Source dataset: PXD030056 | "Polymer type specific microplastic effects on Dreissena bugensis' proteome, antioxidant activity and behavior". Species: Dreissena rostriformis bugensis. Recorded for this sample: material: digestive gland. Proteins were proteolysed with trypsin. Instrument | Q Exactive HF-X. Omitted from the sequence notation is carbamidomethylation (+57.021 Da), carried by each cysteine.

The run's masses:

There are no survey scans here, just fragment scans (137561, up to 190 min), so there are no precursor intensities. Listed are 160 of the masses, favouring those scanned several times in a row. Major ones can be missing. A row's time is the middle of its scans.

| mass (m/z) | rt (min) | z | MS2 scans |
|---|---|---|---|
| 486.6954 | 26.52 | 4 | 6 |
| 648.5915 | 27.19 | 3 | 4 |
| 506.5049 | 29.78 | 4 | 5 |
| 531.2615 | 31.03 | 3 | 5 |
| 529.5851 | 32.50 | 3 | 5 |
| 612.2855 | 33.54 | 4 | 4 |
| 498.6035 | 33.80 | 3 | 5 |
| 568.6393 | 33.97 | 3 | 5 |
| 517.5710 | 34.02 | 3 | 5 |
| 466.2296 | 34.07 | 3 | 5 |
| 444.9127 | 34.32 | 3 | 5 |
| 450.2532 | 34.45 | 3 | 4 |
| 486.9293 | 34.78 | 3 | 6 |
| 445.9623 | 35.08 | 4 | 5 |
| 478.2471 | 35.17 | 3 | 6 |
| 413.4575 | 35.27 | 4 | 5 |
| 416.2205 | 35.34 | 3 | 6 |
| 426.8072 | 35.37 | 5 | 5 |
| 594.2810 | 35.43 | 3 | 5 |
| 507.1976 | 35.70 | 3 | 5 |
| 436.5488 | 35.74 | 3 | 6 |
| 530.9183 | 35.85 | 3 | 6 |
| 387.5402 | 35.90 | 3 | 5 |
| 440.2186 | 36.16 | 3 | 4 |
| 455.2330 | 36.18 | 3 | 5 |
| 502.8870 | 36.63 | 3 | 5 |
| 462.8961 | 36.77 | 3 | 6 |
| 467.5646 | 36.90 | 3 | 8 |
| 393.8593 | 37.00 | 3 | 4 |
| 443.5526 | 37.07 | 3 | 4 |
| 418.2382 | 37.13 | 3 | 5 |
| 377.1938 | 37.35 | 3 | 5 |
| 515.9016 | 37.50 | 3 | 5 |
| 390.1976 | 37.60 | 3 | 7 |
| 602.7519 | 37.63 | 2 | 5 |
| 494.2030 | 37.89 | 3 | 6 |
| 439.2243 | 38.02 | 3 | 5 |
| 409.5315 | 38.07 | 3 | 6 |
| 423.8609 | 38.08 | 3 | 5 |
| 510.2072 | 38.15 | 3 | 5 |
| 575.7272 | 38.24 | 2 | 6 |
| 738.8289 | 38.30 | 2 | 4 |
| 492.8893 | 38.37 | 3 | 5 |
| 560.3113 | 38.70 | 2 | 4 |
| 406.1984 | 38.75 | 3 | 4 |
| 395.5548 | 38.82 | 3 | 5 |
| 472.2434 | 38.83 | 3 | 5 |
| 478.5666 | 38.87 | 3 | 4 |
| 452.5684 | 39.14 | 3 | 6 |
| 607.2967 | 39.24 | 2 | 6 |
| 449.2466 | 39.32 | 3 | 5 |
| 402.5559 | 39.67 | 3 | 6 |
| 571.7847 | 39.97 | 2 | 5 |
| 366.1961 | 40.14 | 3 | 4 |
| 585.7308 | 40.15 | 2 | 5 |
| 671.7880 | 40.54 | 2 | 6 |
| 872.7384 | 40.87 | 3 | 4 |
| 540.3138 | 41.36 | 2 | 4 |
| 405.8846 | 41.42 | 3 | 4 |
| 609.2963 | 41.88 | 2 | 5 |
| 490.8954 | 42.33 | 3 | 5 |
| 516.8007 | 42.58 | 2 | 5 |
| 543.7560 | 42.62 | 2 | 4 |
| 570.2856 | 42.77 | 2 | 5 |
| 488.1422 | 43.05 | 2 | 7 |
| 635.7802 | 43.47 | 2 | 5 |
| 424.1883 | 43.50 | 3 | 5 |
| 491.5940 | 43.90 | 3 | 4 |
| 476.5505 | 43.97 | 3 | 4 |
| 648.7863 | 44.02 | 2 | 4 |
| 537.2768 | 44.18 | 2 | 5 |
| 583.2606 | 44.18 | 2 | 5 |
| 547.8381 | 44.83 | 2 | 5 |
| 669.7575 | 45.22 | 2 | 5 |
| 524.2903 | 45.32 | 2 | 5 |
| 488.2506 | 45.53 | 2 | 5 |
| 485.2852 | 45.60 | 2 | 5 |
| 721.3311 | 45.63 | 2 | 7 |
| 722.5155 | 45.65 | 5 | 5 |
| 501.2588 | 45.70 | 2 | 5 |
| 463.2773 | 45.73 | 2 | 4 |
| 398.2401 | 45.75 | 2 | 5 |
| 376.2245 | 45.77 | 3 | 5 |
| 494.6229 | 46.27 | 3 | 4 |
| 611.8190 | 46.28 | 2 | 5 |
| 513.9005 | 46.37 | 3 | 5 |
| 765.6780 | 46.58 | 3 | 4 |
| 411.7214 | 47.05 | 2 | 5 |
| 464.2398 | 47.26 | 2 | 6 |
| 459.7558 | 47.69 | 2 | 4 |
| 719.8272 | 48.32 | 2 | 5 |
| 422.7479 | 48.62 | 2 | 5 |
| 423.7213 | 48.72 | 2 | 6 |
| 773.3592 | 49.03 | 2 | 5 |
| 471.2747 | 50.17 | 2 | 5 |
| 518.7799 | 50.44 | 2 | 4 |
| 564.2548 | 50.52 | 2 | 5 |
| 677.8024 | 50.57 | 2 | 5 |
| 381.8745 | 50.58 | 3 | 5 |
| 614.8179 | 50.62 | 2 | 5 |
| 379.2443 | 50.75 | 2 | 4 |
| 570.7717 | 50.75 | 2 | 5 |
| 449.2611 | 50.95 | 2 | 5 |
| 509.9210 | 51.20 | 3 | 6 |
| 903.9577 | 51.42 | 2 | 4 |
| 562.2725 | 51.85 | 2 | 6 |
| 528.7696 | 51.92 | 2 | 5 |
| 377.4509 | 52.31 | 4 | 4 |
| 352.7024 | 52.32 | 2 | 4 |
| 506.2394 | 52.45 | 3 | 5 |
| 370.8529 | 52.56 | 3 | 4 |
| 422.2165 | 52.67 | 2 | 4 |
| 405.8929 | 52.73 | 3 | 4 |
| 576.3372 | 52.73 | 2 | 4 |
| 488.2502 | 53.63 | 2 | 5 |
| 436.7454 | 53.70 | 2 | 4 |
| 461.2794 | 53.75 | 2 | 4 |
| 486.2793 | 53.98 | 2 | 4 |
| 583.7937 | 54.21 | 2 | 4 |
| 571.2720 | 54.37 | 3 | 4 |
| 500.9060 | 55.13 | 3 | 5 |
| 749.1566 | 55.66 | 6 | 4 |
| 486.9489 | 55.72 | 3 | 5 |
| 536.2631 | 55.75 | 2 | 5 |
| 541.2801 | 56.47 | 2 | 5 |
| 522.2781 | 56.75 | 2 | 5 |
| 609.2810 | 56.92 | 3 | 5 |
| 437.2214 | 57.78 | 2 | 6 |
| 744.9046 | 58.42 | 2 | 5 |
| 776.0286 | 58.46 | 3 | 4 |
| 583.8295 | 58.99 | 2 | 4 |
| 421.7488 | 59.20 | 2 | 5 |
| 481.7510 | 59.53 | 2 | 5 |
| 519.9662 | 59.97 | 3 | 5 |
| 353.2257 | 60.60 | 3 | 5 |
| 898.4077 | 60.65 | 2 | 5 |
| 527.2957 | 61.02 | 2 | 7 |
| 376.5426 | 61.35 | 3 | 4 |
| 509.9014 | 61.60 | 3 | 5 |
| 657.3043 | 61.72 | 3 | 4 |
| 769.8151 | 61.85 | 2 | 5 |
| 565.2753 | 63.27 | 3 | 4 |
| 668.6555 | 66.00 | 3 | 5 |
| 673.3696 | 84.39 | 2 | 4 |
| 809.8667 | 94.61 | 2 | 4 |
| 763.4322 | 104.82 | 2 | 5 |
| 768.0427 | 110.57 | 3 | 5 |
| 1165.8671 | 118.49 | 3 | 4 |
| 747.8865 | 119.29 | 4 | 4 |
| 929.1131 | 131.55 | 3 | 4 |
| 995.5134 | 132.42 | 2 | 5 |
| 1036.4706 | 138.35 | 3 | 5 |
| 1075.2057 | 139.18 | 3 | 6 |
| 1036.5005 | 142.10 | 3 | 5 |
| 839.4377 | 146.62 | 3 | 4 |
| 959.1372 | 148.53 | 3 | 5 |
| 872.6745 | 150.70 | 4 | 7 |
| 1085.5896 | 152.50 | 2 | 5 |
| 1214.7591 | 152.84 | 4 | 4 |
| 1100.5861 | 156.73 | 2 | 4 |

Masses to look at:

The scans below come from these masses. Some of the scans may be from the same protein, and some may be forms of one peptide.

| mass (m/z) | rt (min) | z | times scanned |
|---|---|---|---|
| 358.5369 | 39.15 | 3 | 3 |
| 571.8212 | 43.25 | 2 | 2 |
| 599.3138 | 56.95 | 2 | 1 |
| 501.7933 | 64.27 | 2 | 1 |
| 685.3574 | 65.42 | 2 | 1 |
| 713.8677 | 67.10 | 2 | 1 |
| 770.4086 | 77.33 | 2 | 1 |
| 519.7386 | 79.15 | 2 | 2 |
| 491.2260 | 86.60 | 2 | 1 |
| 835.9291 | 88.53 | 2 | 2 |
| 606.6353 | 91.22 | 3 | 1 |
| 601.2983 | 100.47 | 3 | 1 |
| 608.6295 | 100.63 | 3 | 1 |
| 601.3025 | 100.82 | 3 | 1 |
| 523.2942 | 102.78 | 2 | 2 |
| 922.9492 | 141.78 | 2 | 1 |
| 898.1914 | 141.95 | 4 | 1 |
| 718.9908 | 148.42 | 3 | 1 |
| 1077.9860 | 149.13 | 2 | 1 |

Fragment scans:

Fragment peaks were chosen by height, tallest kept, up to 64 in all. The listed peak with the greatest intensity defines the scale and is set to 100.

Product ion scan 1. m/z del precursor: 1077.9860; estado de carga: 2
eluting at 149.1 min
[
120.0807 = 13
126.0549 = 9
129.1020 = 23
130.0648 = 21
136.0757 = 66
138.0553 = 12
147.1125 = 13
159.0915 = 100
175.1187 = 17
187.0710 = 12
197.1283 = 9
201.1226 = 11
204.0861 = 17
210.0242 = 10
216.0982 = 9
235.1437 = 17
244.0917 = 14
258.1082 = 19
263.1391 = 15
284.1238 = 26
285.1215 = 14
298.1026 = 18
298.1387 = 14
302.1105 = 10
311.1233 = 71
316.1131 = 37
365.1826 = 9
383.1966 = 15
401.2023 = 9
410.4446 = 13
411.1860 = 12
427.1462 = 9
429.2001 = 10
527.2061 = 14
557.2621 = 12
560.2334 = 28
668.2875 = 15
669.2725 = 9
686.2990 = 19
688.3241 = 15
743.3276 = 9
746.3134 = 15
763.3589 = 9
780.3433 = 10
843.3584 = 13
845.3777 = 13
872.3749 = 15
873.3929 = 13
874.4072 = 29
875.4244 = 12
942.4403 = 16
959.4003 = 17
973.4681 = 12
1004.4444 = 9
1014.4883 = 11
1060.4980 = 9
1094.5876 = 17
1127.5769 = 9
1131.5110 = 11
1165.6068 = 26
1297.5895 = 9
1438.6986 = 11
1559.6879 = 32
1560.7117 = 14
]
Rank 1: EGEIQEWKPAEFDWVYE, 99%
Protein: Nucleoside diphosphate kinase (DPMN_116739, A0A9D4KPC5, Dreissena polymorpha)
Fragment assignments:
120.08	immonium F
136.08	immonium Y
159.09	immonium W
187.07	b(2)
235.14	internal VY-CO
258.11	internal QE
263.14	internal VY
298.10	b(3)-H2O
298.14	internal PAE
302.11	internal DW
311.12	y(2)
316.11	b(3)
401.20	a(4)
411.19	b(4)-H2O
429.20	b(4)
557.26	b(5)
560.23	internal PAEFD
668.29	b(6)-H2O
669.27	b(6)-NH3
686.30	b(6)
746.31	internal PAEFDW
780.34	b(13)++
872.37	b(7)
873.39	b(14)++
1004.44	b(16)++
1297.59	b(11)
1559.69	b(13)

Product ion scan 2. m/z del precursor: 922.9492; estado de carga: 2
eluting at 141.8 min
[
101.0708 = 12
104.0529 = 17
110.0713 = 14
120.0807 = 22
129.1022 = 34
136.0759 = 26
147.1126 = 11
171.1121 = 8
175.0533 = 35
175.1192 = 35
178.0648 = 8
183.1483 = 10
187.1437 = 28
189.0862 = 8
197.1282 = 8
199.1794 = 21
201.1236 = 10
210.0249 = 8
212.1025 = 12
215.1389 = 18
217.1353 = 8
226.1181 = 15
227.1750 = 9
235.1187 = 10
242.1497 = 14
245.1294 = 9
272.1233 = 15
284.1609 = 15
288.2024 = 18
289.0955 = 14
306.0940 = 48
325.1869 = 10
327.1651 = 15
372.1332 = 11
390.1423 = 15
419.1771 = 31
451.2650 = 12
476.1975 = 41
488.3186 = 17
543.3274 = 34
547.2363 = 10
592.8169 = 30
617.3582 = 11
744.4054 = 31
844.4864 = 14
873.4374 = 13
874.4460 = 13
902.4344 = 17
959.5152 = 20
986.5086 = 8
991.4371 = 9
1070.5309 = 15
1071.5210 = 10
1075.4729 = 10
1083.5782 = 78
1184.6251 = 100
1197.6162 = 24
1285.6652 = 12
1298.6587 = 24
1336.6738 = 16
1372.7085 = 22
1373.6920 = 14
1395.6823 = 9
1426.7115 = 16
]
Rank 1: [+43.0058]-MMLGATNPLESNPGTIR, 90%
Protein: Nucleoside diphosphate kinase (DPMN_116739, A0A9D4KPC5, Dreissena polymorpha)
Fragment assignments:
104.05	immonium M
175.05	b(1)
175.12	y(1)
242.15	internal LGA
288.20	y(2)
306.09	b(2)
325.19	internal NPL
419.18	b(3)
476.20	b(4)
543.33	y(5)
547.24	b(5)
744.41	y(7)
873.44	y(8)
874.45	y(8) isotope
986.51	y(9)
1083.58	y(10)
1197.62	y(11)
1298.66	y(12)
1426.71	y(14)

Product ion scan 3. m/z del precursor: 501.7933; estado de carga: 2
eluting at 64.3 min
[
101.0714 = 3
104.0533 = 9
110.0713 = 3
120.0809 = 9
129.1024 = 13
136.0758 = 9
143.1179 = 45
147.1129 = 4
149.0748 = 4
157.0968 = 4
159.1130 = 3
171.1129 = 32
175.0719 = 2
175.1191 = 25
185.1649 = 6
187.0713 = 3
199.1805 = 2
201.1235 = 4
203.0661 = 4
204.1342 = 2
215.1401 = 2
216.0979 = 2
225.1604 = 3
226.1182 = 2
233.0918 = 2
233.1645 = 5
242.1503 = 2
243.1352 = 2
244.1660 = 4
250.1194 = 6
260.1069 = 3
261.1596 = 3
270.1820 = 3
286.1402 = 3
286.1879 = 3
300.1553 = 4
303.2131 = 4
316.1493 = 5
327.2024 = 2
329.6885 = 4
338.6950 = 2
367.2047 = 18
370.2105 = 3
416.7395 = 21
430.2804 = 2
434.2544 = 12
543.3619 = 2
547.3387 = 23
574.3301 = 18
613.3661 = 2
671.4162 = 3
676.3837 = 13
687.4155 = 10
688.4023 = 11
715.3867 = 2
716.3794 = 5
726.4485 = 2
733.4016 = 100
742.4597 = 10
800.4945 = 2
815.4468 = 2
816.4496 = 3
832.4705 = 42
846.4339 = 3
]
Rank 1: GLVGEIMKR, 99%
Protein: Nucleoside diphosphate kinase (DPMN_116739, A0A9D4KPC5, Dreissena polymorpha)
Fragment assignments:
104.05	immonium M
129.10	internal VG-CO
143.12	a(2)
157.10	internal VG
171.11	b(2)
175.12	y(1)
187.07	internal GE
215.14	internal EI-CO
243.14	internal EI
270.18	b(3)
286.14	internal VGE
286.19	y(2)-NH3
300.16	internal GEI
303.21	y(2)
327.20	b(4)
329.69	y(5)-H2O++
338.70	y(5)++
367.20	y(6)++
416.74	y(7)++
434.25	y(3)
547.34	y(4)
676.38	y(5)
715.39	y(6)-H2O
716.38	y(6)-NH3
733.40	y(6)
815.45	y(7)-NH3
832.47	y(7)

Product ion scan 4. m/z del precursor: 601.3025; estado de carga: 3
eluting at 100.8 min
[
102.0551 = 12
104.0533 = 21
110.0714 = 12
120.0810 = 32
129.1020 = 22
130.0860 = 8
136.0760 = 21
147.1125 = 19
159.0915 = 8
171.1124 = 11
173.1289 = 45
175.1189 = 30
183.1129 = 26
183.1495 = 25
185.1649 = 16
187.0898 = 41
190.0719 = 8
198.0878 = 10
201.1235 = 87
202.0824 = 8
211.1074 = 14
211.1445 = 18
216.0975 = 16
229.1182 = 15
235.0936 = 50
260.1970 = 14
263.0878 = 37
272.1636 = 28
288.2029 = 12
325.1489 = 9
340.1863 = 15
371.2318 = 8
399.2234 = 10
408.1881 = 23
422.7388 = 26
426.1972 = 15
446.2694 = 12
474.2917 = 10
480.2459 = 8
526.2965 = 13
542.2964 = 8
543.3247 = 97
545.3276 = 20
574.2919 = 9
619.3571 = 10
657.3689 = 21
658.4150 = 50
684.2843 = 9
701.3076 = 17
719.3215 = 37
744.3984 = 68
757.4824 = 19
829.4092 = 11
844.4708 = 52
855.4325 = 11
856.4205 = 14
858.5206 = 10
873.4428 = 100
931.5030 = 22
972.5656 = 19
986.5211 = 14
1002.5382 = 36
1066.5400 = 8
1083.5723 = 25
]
Compared with scan 2, this peptide measures about 43.00 Da lighter. Shared peaks include that scan's y(1), y(2), y(5), y(7), y(8), y(9) and y(10). Moved by the same mass: that scan's b(2) to 263.09.
Rank 1: MMLGATNPLESNPGTIR, 99%
Protein: Nucleoside diphosphate kinase (DPMN_116739, A0A9D4KPC5, Dreissena polymorpha)
Fragment assignments:
102.06	immonium E
104.05	immonium M
171.11	internal LG
175.12	y(1)
183.15	internal PL-CO
198.09	internal TN-H2O
202.08	internal SN
211.14	internal PL
216.10	internal TN
235.09	a(2)
263.09	b(2)
272.16	y(5)++
288.20	y(2)
340.19	internal PLE
446.27	y(4)
526.30	y(5)-NH3
542.30	y(10)++
543.32	y(5)
657.37	y(6)
701.31	b(7)-H2O
719.32	b(7)
744.40	y(7)
855.43	y(8)-H2O
856.42	y(8)-NH3
873.44	y(8)
986.52	y(9)
1083.57	y(10)

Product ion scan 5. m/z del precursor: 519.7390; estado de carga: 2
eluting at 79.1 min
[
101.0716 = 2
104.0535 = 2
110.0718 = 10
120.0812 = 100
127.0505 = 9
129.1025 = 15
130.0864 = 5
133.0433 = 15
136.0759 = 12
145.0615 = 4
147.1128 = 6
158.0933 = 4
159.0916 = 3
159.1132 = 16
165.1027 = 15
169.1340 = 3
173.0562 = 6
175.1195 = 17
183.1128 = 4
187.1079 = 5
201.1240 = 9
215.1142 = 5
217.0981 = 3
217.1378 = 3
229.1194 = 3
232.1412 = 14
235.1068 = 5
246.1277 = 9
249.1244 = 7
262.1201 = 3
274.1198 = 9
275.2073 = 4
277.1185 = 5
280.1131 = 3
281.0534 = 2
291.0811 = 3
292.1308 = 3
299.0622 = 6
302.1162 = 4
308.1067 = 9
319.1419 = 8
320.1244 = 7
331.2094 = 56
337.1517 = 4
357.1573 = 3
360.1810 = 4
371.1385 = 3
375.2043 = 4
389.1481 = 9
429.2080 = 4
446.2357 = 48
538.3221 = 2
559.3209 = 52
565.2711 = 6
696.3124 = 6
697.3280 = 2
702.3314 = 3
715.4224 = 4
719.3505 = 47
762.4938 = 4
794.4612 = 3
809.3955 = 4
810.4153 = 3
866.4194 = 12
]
Rank 1: GDFCIDVGR, 99%
Protein: Nucleoside diphosphate kinase (DPMN_116739, A0A9D4KPC5, Dreissena polymorpha)
Fragment assignments:
120.08	immonium F
133.04	immonium C(cam)
145.06	a(2)
158.09	y(1)-NH3
173.06	b(2)
175.12	y(1)
201.12	internal ID-CO
215.11	y(2)-NH3
229.12	internal ID
232.14	y(2)
280.11	internal FC-CO
292.13	a(3)
302.12	b(3)-H2O
308.11	internal FC
320.12	b(3)
331.21	y(3)
360.18	y(6)++
389.15	internal CID
429.21	y(4)-NH3
446.24	y(4)
559.32	y(5)
702.33	y(6)-NH3
719.35	y(6)
866.42	y(7)

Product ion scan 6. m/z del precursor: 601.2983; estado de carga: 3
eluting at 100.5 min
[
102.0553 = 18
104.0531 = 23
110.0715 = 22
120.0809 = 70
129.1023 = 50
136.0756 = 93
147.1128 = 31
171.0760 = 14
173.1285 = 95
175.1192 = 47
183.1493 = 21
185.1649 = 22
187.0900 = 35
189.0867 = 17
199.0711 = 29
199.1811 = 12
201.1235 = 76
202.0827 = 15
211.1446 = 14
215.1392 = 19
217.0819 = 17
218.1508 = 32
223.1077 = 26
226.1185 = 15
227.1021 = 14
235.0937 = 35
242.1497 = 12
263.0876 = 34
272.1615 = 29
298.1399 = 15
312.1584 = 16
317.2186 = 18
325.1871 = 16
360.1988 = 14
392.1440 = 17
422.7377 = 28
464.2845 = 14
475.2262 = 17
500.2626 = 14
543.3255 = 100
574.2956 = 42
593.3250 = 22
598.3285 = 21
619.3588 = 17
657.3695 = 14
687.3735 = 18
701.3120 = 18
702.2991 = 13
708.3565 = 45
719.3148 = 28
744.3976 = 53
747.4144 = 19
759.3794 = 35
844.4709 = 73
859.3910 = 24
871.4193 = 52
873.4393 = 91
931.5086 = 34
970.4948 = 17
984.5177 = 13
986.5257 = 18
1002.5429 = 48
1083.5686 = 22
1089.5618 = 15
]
Same precursor as scan 4 and at about the same time. The peaks in common include scan 4's y(1), y(5), y(5)++, y(6), y(7), y(8), y(9) and y(10).
Rank 1: MMLGATNPLESNPGTIR, 90%
Protein: Nucleoside diphosphate kinase (DPMN_116739, A0A9D4KPC5, Dreissena polymorpha)
Fragment assignments:
102.06	immonium E
104.05	immonium M
175.12	y(1)
235.09	a(2)
242.15	internal LGA
263.09	b(2)
272.16	y(5)++
325.19	internal NPL
543.33	y(5)
657.37	y(6)
701.31	b(7)-H2O
702.30	b(7)-NH3
719.31	b(7)
744.40	y(7)
873.44	y(8)
986.53	y(9)
1083.57	y(10)

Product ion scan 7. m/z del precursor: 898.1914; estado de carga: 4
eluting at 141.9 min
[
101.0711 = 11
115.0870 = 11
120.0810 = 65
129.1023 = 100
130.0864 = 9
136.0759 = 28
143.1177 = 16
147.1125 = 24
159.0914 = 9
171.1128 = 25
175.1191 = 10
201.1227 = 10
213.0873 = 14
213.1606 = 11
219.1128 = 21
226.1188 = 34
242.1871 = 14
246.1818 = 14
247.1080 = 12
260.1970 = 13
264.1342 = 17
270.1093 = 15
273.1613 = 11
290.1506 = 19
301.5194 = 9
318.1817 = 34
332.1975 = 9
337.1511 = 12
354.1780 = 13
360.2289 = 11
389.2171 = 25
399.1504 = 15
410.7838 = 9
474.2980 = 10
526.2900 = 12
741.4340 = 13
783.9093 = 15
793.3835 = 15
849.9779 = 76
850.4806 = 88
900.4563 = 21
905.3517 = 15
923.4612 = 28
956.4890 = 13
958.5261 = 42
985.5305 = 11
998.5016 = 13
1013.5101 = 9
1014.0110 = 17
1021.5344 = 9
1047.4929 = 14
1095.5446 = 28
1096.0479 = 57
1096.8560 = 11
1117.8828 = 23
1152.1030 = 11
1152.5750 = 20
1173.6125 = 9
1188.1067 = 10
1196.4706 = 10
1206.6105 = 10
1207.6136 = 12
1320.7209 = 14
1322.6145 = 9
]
Rank 1: unassigned

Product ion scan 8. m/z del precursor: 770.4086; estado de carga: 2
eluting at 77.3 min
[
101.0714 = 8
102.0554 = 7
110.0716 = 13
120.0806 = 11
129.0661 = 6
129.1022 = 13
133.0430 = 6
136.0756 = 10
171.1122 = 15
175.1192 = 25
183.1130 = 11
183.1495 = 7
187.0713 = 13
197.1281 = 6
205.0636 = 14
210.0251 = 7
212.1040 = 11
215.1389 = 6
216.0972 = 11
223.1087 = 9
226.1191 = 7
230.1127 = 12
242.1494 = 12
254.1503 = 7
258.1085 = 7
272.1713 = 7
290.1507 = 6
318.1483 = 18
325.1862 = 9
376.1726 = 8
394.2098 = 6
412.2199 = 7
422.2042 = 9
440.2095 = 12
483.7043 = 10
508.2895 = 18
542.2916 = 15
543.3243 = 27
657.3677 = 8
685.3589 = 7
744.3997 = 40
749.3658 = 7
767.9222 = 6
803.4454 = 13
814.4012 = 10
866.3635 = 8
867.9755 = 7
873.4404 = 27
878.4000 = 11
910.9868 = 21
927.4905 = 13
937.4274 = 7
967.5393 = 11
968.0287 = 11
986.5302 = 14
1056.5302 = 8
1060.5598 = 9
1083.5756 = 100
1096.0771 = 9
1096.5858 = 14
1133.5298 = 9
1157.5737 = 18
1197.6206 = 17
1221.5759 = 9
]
Relative to scan 6, this peptide measures about 262.07 Da lighter. The peaks in common include scan 6's y(1), y(5), y(6), y(7), y(8), y(9) and y(10).
Rank 1: LGATNPLESNPGTIR, 99%
Protein: Nucleoside diphosphate kinase (DPMN_116739, A0A9D4KPC5, Dreissena polymorpha)
Fragment assignments:
102.06	immonium E
171.11	b(2)
175.12	y(1)
212.10	internal GAT-H2O
230.11	internal GAT
242.15	b(3)
325.19	b(4)-H2O
440.21	b(5)-NH3
542.29	y(10)++
543.32	y(5)
657.37	y(6)
685.36	y(13)++
744.40	y(7)
873.44	y(8)
986.53	y(9)
1083.58	y(10)
1197.62	y(11)

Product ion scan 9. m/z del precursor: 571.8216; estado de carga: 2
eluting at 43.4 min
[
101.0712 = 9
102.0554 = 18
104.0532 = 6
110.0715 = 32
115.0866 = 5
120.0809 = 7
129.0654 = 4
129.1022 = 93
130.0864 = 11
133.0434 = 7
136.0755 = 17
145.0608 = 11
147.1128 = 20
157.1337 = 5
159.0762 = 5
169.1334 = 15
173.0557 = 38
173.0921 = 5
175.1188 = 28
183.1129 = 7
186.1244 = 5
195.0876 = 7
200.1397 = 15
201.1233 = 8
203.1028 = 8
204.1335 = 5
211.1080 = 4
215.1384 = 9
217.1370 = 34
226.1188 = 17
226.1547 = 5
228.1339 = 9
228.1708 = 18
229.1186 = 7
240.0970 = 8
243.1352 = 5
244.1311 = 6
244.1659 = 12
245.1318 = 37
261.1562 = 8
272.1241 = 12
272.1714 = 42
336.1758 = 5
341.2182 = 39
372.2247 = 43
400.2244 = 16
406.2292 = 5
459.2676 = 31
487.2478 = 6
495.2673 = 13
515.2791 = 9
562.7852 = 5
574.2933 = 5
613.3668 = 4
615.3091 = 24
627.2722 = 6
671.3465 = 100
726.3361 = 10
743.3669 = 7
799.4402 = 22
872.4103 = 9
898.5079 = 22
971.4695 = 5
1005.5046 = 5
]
Rank 1: IMVKPDGVQR, 99%
Protein: Nucleoside diphosphate kinase (DPMN_116739, A0A9D4KPC5, Dreissena polymorpha)
Fragment assignments:
101.07	immonium Q
104.05	immonium M
175.12	y(1)
217.14	a(2)
245.13	b(2)
272.12	internal DGV
336.18	y(6)++
400.22	y(7)++
459.27	y(4)
515.28	y(9)++
574.29	y(5)
671.35	y(6)
799.44	y(7)
898.51	y(8)

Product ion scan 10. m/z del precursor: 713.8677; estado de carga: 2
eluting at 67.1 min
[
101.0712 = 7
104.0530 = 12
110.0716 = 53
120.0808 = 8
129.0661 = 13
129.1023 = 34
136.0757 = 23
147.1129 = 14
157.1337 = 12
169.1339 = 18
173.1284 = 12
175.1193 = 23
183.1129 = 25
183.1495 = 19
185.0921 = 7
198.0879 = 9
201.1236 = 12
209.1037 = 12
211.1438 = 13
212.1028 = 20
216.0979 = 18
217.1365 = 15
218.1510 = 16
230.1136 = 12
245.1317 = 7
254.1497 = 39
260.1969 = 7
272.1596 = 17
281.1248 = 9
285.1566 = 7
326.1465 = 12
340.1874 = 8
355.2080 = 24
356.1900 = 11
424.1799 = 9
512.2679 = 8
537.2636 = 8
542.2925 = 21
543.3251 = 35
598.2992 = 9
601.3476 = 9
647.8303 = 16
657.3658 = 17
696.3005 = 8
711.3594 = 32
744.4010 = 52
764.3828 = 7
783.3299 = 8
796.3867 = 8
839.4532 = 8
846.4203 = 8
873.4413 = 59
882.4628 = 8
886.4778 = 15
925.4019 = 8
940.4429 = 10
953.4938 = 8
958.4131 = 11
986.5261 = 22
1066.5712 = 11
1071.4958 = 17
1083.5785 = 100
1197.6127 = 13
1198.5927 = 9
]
Against scan 8, the neutral mass is about 113.08 Da lighter. Shared peaks include that scan's y(5), y(6), y(7), y(8), y(9), y(10), y(10)++ and y(11). Moved by the same mass: that scan's b(3) to 129.07 (b(2) here).
Rank 1: GATNPLESNPGTIR, 99%
Protein: Nucleoside diphosphate kinase (DPMN_116739, A0A9D4KPC5, Dreissena polymorpha)
Fragment assignments:
101.07	a(2)
129.07	b(2)
175.12	y(1)
212.10	b(3)-H2O
230.11	b(3)
254.15	internal GTI-H2O
272.16	internal GTI
326.15	b(4)-H2O
340.19	internal PLE
424.18	b(5)-NH3
537.26	b(6)-NH3
542.29	y(10)++
543.33	y(5)
657.37	y(6)
744.40	y(7)
873.44	y(8)
986.53	y(9)
1083.58	y(10)
1197.61	y(11)

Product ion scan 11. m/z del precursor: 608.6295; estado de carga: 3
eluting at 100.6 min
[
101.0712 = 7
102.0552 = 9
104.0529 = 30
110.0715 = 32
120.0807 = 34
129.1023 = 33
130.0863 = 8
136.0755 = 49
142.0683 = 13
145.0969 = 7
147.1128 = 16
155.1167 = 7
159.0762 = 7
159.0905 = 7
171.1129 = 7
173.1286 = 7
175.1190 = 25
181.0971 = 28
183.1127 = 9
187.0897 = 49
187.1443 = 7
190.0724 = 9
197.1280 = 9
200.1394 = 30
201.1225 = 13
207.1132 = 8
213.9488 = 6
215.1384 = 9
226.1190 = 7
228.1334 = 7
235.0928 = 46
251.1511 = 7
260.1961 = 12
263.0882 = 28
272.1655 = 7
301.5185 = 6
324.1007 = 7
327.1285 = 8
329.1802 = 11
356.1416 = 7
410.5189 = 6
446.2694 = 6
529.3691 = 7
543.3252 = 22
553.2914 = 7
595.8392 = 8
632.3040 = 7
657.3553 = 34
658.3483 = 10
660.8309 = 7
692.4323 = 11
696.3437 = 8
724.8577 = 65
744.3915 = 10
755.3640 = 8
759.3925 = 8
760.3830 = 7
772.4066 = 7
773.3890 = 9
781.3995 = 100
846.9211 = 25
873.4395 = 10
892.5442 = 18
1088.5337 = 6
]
Against scan 4, the neutral mass is about 21.98 Da heavier. Recurring here: that scan's b(2), y(1), y(4), y(5), y(5)++ and y(7). Moved by the same mass, divided by the ion's charge: scan 4's y(10)++ to 553.29.
Rank 1: MMLGATNPLESNPGTIR, carrying a sodium ion in place of a proton (+21.982 Da) at an undetermined site, 90%
Protein: Nucleoside diphosphate kinase (DPMN_116739, A0A9D4KPC5, Dreissena polymorpha)
Fragment assignments:
104.05	immonium M
159.08	internal GT
171.11	internal LG
175.12	y(1)
187.14	internal TI-CO
197.13	internal TI-H2O
215.14	internal TI
235.09	a(2)
263.09	b(2)
272.17	y(5)++
446.27	y(4)
543.33	y(5)
553.29	y(10)++
660.83	y(12)++
696.34	y(13)++
724.86	y(14)++
744.39	y(7)
781.40	y(15)++
846.92	y(16)++
1088.53	y(10)-NH3

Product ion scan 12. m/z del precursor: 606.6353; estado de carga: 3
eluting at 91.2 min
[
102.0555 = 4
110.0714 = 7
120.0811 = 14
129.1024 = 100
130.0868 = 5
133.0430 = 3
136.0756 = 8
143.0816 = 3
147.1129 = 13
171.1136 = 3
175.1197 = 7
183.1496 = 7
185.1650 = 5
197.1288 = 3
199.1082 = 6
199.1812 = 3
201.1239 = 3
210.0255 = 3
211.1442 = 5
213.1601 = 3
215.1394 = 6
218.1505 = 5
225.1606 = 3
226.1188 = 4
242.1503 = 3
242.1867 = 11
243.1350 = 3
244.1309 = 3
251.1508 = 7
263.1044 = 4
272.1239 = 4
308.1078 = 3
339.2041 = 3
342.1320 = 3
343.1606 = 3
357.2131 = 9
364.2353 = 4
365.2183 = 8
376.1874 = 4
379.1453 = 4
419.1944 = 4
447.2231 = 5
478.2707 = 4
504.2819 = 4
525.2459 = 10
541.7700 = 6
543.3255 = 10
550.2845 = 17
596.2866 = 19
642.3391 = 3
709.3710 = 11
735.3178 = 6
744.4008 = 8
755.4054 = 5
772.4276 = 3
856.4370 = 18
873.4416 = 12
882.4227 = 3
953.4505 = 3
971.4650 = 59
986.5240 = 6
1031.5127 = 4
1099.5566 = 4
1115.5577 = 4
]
Compared with scan 4, this peptide measures about 16.00 Da heavier. The peaks in common include scan 4's y(1), y(5), y(7), y(8) and y(9). Moved by the same mass: that scan's b(7) to 735.32.
Rank 1: M[+15.9949]MLGATNPLESNPGTIR, 55%; or MM[+15.9949]LGATNPLESNPGTIR, 35%
Localization is not certain.
Protein: Nucleoside diphosphate kinase (DPMN_116739, A0A9D4KPC5, Dreissena polymorpha)
Fragment assignments under the best match:
102.06	immonium E
175.12	y(1)
543.33	y(5)
735.32	b(7)
744.40	y(7)
873.44	y(8)
986.52	y(9)

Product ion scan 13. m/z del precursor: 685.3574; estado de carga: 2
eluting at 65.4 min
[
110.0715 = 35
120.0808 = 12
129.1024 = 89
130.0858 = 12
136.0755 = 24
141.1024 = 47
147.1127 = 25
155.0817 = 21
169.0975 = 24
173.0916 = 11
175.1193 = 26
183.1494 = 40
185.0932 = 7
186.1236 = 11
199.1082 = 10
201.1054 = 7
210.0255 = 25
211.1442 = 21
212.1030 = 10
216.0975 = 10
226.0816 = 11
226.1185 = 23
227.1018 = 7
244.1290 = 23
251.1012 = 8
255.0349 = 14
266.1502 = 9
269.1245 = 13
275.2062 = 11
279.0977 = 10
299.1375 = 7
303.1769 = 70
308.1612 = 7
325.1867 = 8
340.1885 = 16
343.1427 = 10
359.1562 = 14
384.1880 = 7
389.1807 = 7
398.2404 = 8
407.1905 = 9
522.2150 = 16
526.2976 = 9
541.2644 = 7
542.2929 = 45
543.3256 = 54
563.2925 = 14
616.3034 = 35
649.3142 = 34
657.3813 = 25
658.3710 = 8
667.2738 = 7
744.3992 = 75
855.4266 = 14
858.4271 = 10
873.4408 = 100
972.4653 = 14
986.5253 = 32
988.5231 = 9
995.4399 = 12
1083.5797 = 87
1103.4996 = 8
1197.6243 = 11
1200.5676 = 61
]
Against scan 10, the neutral mass is about 57.02 Da lighter. Recurring here: that scan's y(1), y(5), y(7), y(8), y(9), y(10), y(10)++ and y(11). Shifted by that mass: that scan's b(3) to 173.09 (b(2) here).
Rank 1: ATNPLESNPGTIR, 99%
Protein: Nucleoside diphosphate kinase (DPMN_116739, A0A9D4KPC5, Dreissena polymorpha)
Fragment assignments:
155.08	b(2)-H2O
173.09	b(2)
175.12	y(1)
269.12	b(3)-H2O
299.14	internal SNP
325.19	internal NPL
340.19	internal PLE
384.19	b(4)
526.30	y(5)-NH3
541.26	internal PLESN
542.29	y(10)++
543.33	y(5)
744.40	y(7)
855.43	y(8)-H2O
873.44	y(8)
986.53	y(9)
1083.58	y(10)
1197.62	y(11)

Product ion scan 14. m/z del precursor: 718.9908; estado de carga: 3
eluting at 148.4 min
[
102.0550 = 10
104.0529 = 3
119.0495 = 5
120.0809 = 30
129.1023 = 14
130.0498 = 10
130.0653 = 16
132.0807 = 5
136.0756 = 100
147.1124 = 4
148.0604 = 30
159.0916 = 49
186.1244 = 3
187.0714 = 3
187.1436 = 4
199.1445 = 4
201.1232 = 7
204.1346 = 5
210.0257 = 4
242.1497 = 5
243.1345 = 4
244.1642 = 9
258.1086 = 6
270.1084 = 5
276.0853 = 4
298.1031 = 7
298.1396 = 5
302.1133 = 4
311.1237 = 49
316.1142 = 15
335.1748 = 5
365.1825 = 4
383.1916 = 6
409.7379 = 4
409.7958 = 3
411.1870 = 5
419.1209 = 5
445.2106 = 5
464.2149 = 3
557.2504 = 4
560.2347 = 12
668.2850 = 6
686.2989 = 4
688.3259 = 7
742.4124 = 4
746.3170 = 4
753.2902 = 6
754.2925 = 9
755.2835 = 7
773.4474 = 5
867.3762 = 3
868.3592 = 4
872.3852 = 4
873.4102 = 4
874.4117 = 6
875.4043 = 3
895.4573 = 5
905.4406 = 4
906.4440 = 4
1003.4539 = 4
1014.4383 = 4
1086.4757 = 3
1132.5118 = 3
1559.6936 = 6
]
The same neutral mass as scan 1, at another charge. Shared peaks include that scan's b(2), b(3), b(6), b(7), b(13) and y(2).
Rank 1: EGEIQEWKPAEFDWVYE, 99%
Protein: Nucleoside diphosphate kinase (DPMN_116739, A0A9D4KPC5, Dreissena polymorpha)
Fragment assignments:
102.06	a(1)
120.08	immonium F
130.05	y(1)-H2O
136.08	immonium Y
148.06	y(1)
159.09	immonium W
187.07	b(2)
242.15	internal IQ
243.13	internal EI
258.11	internal QE
298.10	b(3)-H2O
298.14	internal PAE
302.11	internal DW
311.12	y(2)
316.11	b(3)
411.19	b(4)-H2O
445.21	internal PAEF
560.23	internal PAEFD
668.29	b(6)-H2O
686.30	b(6)
746.32	internal PAEFDW
872.39	b(7)
1559.69	b(13)
Probably mixed in: YGAGLSNLEYAFICEEMGK/3 at m/z 718.00, with y(1) 147.11, y(2) 204.13, y(3) 335.17, y(4) 464.21, y(6) 753.29, b(9) 905.44

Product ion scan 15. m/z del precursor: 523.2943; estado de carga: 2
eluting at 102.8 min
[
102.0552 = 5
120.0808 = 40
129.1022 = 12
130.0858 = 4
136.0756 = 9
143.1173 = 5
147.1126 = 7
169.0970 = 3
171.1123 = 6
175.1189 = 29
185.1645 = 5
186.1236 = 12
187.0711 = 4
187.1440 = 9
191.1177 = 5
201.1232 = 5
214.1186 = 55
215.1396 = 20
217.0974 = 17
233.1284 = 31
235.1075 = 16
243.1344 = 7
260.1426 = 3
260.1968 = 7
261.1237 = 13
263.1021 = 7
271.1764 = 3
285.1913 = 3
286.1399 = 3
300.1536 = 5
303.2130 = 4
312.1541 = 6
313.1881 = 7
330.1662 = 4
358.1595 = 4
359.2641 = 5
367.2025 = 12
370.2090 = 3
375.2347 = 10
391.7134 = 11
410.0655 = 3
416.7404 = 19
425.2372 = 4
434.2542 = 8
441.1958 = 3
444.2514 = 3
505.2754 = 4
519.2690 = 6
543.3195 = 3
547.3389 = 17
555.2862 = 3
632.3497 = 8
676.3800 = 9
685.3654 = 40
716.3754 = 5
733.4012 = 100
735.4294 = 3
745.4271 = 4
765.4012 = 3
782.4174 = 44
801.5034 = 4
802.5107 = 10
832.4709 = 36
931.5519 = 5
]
Relative to scan 3, the neutral mass is about 43.00 Da heavier. Shared peaks include scan 3's y(2), y(3), y(4), y(5), y(6), y(6)++, y(7) and y(7)++. Moved by the same mass: that scan's b(2) to 214.12, b(3) to 313.19, b(4) to 370.21.
Rank 1: [+43.0058]-GLVGEIMKR, 80%
Protein: Nucleoside diphosphate kinase (DPMN_116739, A0A9D4KPC5, Dreissena polymorpha), if the peptide is right
Fragment assignments:
102.06	immonium E
175.12	y(1)
186.12	a(2)
187.07	internal GE
214.12	b(2)
215.14	internal EI-CO
243.13	internal EI
260.14	internal MK
285.19	a(3)
286.14	internal VGE
300.15	internal GEI
303.21	y(2)
313.19	b(3)
367.20	y(6)++
370.21	b(4)
416.74	y(7)++
434.25	y(3)
547.34	y(4)
676.38	y(5)
716.38	y(6)-NH3
733.40	y(6)
832.47	y(7)

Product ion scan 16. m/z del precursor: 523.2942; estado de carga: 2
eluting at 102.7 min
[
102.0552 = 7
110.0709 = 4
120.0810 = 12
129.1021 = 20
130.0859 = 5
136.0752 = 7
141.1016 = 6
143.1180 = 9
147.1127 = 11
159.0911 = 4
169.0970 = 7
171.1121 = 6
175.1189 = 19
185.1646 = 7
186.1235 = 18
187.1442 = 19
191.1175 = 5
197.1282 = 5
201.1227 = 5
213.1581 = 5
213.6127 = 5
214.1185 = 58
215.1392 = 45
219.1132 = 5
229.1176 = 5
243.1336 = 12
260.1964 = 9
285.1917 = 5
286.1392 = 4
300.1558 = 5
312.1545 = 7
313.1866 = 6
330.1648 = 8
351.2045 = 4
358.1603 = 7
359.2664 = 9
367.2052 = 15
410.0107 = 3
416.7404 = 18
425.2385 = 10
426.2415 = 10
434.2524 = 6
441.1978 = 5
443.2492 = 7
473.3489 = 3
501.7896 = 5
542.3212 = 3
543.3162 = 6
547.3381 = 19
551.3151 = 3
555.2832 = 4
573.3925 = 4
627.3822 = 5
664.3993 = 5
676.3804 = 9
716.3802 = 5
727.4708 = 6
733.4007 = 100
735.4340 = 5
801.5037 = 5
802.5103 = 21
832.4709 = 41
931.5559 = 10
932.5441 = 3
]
Relative to scan 3, this peptide measures about 43.00 Da heavier. Shared peaks include that scan's y(1), y(3), y(4), y(5), y(6), y(6)++, y(7) and y(7)++. Shifted by that mass: that scan's b(2) to 214.12, b(3) to 313.19.
Rank 1: [+43.0058]-GLVGEIMKR, 80%
Protein: Nucleoside diphosphate kinase (DPMN_116739, A0A9D4KPC5, Dreissena polymorpha), if the peptide is right
Fragment assignments:
102.06	immonium E
175.12	y(1)
185.16	internal LV-CO
186.12	a(2)
213.16	internal LV
214.12	b(2)
215.14	internal EI-CO
243.13	internal EI
285.19	a(3)
286.14	internal VGE
300.16	internal GEI
313.19	b(3)
367.21	y(6)++
416.74	y(7)++
434.25	y(3)
547.34	y(4)
676.38	y(5)
716.38	y(6)-NH3
733.40	y(6)
832.47	y(7)

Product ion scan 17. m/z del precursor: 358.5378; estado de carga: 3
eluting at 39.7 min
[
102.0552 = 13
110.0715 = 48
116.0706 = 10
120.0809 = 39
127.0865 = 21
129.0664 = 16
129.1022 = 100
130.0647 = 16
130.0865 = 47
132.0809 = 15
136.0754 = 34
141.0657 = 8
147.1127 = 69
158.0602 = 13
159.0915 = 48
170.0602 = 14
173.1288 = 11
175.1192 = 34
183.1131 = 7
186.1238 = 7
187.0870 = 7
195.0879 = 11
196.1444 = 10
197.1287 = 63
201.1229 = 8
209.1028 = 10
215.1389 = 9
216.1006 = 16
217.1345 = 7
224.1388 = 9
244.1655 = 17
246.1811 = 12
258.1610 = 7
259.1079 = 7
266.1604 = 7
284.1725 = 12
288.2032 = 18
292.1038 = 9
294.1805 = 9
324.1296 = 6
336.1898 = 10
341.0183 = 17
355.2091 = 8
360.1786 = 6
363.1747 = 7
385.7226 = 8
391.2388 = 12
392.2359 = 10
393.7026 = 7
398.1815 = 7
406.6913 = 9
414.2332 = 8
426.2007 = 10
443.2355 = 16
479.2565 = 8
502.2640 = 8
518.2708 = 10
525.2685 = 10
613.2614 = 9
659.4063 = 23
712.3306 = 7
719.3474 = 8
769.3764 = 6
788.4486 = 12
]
Rank 1: VWEGKEVVK, 98%
Protein: Nucleoside diphosphate kinase (DPMN_116739, A0A9D4KPC5, Dreissena polymorpha)
Fragment assignments:
102.06	immonium E
129.10	y(1)-H2O
130.09	y(1)-NH3
147.11	y(1)
159.09	immonium W
173.13	y(3)++
246.18	y(2)
258.16	a(2)
385.72	y(7)-H2O++
414.23	internal GKEV
479.26	y(8)-NH3++
659.41	y(6)
712.33	b(6)-NH3
788.45	y(7)

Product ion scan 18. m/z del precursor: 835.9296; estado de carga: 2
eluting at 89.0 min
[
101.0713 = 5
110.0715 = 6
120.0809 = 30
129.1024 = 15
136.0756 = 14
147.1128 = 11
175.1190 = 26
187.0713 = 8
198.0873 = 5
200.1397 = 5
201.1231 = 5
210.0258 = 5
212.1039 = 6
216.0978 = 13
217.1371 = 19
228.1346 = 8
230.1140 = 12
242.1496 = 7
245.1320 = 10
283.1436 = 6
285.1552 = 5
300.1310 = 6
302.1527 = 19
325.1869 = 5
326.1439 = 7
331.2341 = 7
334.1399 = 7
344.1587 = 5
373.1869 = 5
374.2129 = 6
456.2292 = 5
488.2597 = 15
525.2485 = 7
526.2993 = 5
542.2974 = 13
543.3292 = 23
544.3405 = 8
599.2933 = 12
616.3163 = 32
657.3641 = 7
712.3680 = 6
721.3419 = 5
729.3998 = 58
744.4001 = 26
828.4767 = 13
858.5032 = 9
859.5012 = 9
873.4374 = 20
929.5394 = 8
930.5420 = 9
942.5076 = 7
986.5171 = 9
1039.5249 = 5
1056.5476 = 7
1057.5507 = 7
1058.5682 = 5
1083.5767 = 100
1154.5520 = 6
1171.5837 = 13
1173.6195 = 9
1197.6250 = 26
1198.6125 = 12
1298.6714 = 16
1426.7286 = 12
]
Relative to scan 6, the neutral mass is about 131.03 Da lighter. The peaks in common include that scan's y(1), y(5), y(6), y(7), y(8), y(9) and y(10).
Rank 1: MLGATNPLESNPGTIR, 99%
Protein: Nucleoside diphosphate kinase (DPMN_116739, A0A9D4KPC5, Dreissena polymorpha)
Fragment assignments:
175.12	y(1)
198.09	internal TN-H2O
212.10	internal NP
216.10	internal TN
217.14	a(2)
230.11	internal GAT
242.15	internal LGA
245.13	b(2)
302.15	b(3)
325.19	internal NPL
344.16	internal GATN
373.19	b(4)
456.23	b(5)-H2O
526.30	y(5)-NH3
542.30	y(10)++
543.33	y(5)
657.36	y(6)
744.40	y(7)
873.44	y(8)
986.52	y(9)
1083.58	y(10)
1197.63	y(11)
1298.67	y(12)
1426.73	y(14)

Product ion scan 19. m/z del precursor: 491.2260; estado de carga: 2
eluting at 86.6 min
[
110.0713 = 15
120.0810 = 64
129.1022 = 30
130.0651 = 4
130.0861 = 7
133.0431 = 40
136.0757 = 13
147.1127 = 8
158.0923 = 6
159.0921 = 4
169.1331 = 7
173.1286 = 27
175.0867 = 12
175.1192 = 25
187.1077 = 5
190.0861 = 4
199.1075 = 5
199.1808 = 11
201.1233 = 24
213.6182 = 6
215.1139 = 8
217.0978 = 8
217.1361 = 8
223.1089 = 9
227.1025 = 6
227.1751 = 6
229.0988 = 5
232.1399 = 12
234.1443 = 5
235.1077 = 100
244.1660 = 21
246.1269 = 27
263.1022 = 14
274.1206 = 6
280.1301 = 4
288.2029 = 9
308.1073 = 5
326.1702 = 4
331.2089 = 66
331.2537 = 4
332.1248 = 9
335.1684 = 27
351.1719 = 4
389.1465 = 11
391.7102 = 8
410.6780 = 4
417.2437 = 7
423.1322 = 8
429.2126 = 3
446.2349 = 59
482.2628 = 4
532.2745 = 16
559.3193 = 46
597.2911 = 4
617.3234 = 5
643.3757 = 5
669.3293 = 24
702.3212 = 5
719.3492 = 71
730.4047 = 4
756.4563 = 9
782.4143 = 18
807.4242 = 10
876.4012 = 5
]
Against scan 5, the neutral mass is about 57.03 Da lighter. Recurring here: scan 5's y(1), y(2), y(3), y(4), y(5) and y(6). Shifted by that mass: scan 5's b(3) to 263.10 (b(2) here).
Rank 1: DFCIDVGR, 99%
Protein: Nucleoside diphosphate kinase (DPMN_116739, A0A9D4KPC5, Dreissena polymorpha)
Fragment assignments:
120.08	immonium F
133.04	immonium C(cam)
158.09	y(1)-NH3
175.12	y(1)
215.11	y(2)-NH3
232.14	y(2)
235.11	a(2)
246.13	internal CI-CO
263.10	b(2)
274.12	internal CI
308.11	internal FC
331.21	y(3)
351.17	y(6)-H2O++
389.15	internal CID
423.13	b(3)
429.21	y(4)-NH3
446.23	y(4)
559.32	y(5)
702.32	y(6)-NH3
719.35	y(6)

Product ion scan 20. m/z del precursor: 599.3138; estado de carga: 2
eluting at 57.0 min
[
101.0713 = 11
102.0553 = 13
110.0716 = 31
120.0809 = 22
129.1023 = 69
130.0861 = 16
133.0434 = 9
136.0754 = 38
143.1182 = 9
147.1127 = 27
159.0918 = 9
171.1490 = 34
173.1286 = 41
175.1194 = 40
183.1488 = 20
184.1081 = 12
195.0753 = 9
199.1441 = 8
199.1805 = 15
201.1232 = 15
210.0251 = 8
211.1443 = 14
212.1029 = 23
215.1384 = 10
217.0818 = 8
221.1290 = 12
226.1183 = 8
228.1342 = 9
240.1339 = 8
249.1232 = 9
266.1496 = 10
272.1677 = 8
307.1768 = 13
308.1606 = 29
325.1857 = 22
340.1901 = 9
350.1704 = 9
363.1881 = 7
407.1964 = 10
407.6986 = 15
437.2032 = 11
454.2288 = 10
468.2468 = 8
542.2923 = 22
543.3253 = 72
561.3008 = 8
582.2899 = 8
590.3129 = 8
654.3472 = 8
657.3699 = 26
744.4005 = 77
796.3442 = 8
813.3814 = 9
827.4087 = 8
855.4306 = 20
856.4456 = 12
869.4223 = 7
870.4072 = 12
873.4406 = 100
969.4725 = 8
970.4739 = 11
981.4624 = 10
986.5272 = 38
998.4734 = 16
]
Against scan 13, the neutral mass is about 172.09 Da lighter. Recurring here: scan 13's y(1), y(5), y(7), y(8), y(9) and y(10)++. Shifted by that mass: that scan's b(4) to 212.10 (b(2) here).
Rank 1: NPLESNPGTIR, 99%
Protein: Nucleoside diphosphate kinase (DPMN_116739, A0A9D4KPC5, Dreissena polymorpha)
Fragment assignments:
102.06	immonium E
175.12	y(1)
183.15	internal PL-CO
184.11	a(2)
195.08	b(2)-NH3
211.14	internal PL
212.10	b(2)
215.14	internal TI
217.08	internal ES
272.17	y(5)++
307.18	b(3)-H2O
308.16	b(3)-NH3
325.19	b(3)
437.20	b(4)-NH3
454.23	b(4)
542.29	y(10)++
543.33	y(5)
590.31	precursor-H2O++
657.37	y(6)
744.40	y(7)
855.43	y(8)-H2O
873.44	y(8)
986.53	y(9)

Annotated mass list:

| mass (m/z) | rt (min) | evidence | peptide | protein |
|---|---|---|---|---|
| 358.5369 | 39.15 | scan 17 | VWEGKEVVK | Nucleoside diphosphate kinase (A0A9D4KPC5) |
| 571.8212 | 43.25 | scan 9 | IMVKPDGVQR | Nucleoside diphosphate kinase (A0A9D4KPC5) |
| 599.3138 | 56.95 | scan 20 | NPLESNPGTIR | Nucleoside diphosphate kinase (A0A9D4KPC5) |
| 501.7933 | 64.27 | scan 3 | GLVGEIMKR | Nucleoside diphosphate kinase (A0A9D4KPC5) |
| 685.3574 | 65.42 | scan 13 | ATNPLESNPGTIR | Nucleoside diphosphate kinase (A0A9D4KPC5) |
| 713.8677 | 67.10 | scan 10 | GATNPLESNPGTIR | Nucleoside diphosphate kinase (A0A9D4KPC5) |
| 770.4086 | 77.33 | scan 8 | LGATNPLESNPGTIR | Nucleoside diphosphate kinase (A0A9D4KPC5) |
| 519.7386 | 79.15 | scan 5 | GDFCIDVGR | Nucleoside diphosphate kinase (A0A9D4KPC5) |
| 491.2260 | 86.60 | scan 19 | DFCIDVGR | Nucleoside diphosphate kinase (A0A9D4KPC5) |
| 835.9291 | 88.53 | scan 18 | MLGATNPLESNPGTIR | Nucleoside diphosphate kinase (A0A9D4KPC5) |
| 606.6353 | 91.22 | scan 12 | M[+15.9949]MLGATNPLESNPGTIR (site uncertain) | Nucleoside diphosphate kinase (A0A9D4KPC5) |
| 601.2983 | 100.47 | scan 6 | MMLGATNPLESNPGTIR | Nucleoside diphosphate kinase (A0A9D4KPC5) |
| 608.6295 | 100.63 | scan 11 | MMLGATNPLESNPGTIR + a sodium ion in place of a proton (+21.982 Da) (site open) | Nucleoside diphosphate kinase (A0A9D4KPC5) |
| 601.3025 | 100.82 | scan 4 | MMLGATNPLESNPGTIR | Nucleoside diphosphate kinase (A0A9D4KPC5) |
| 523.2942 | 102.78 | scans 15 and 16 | [+43.0058]-GLVGEIMKR (uncertain) | Nucleoside diphosphate kinase (A0A9D4KPC5), if the peptide is right |
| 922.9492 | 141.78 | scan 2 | [+43.0058]-MMLGATNPLESNPGTIR | Nucleoside diphosphate kinase (A0A9D4KPC5) |
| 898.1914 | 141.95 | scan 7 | not assigned | - |
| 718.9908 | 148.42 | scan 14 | EGEIQEWKPAEFDWVYE | Nucleoside diphosphate kinase (A0A9D4KPC5) |
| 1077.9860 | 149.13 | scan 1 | EGEIQEWKPAEFDWVYE | Nucleoside diphosphate kinase (A0A9D4KPC5) |

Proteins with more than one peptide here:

- Scans 1, 2, 3, 4, 5, 6, 8, 9, 10, 11, 12, 13, 14, 17, 18, 19 and 20: 12 peptides of Nucleoside diphosphate kinase (DPMN_116739, A0A9D4KPC5, Dreissena polymorpha). These scans cover residues 11-29, 79-87, 91-116 and 138-154 of its 154 residues. Scans 15 and 16 may belong here too.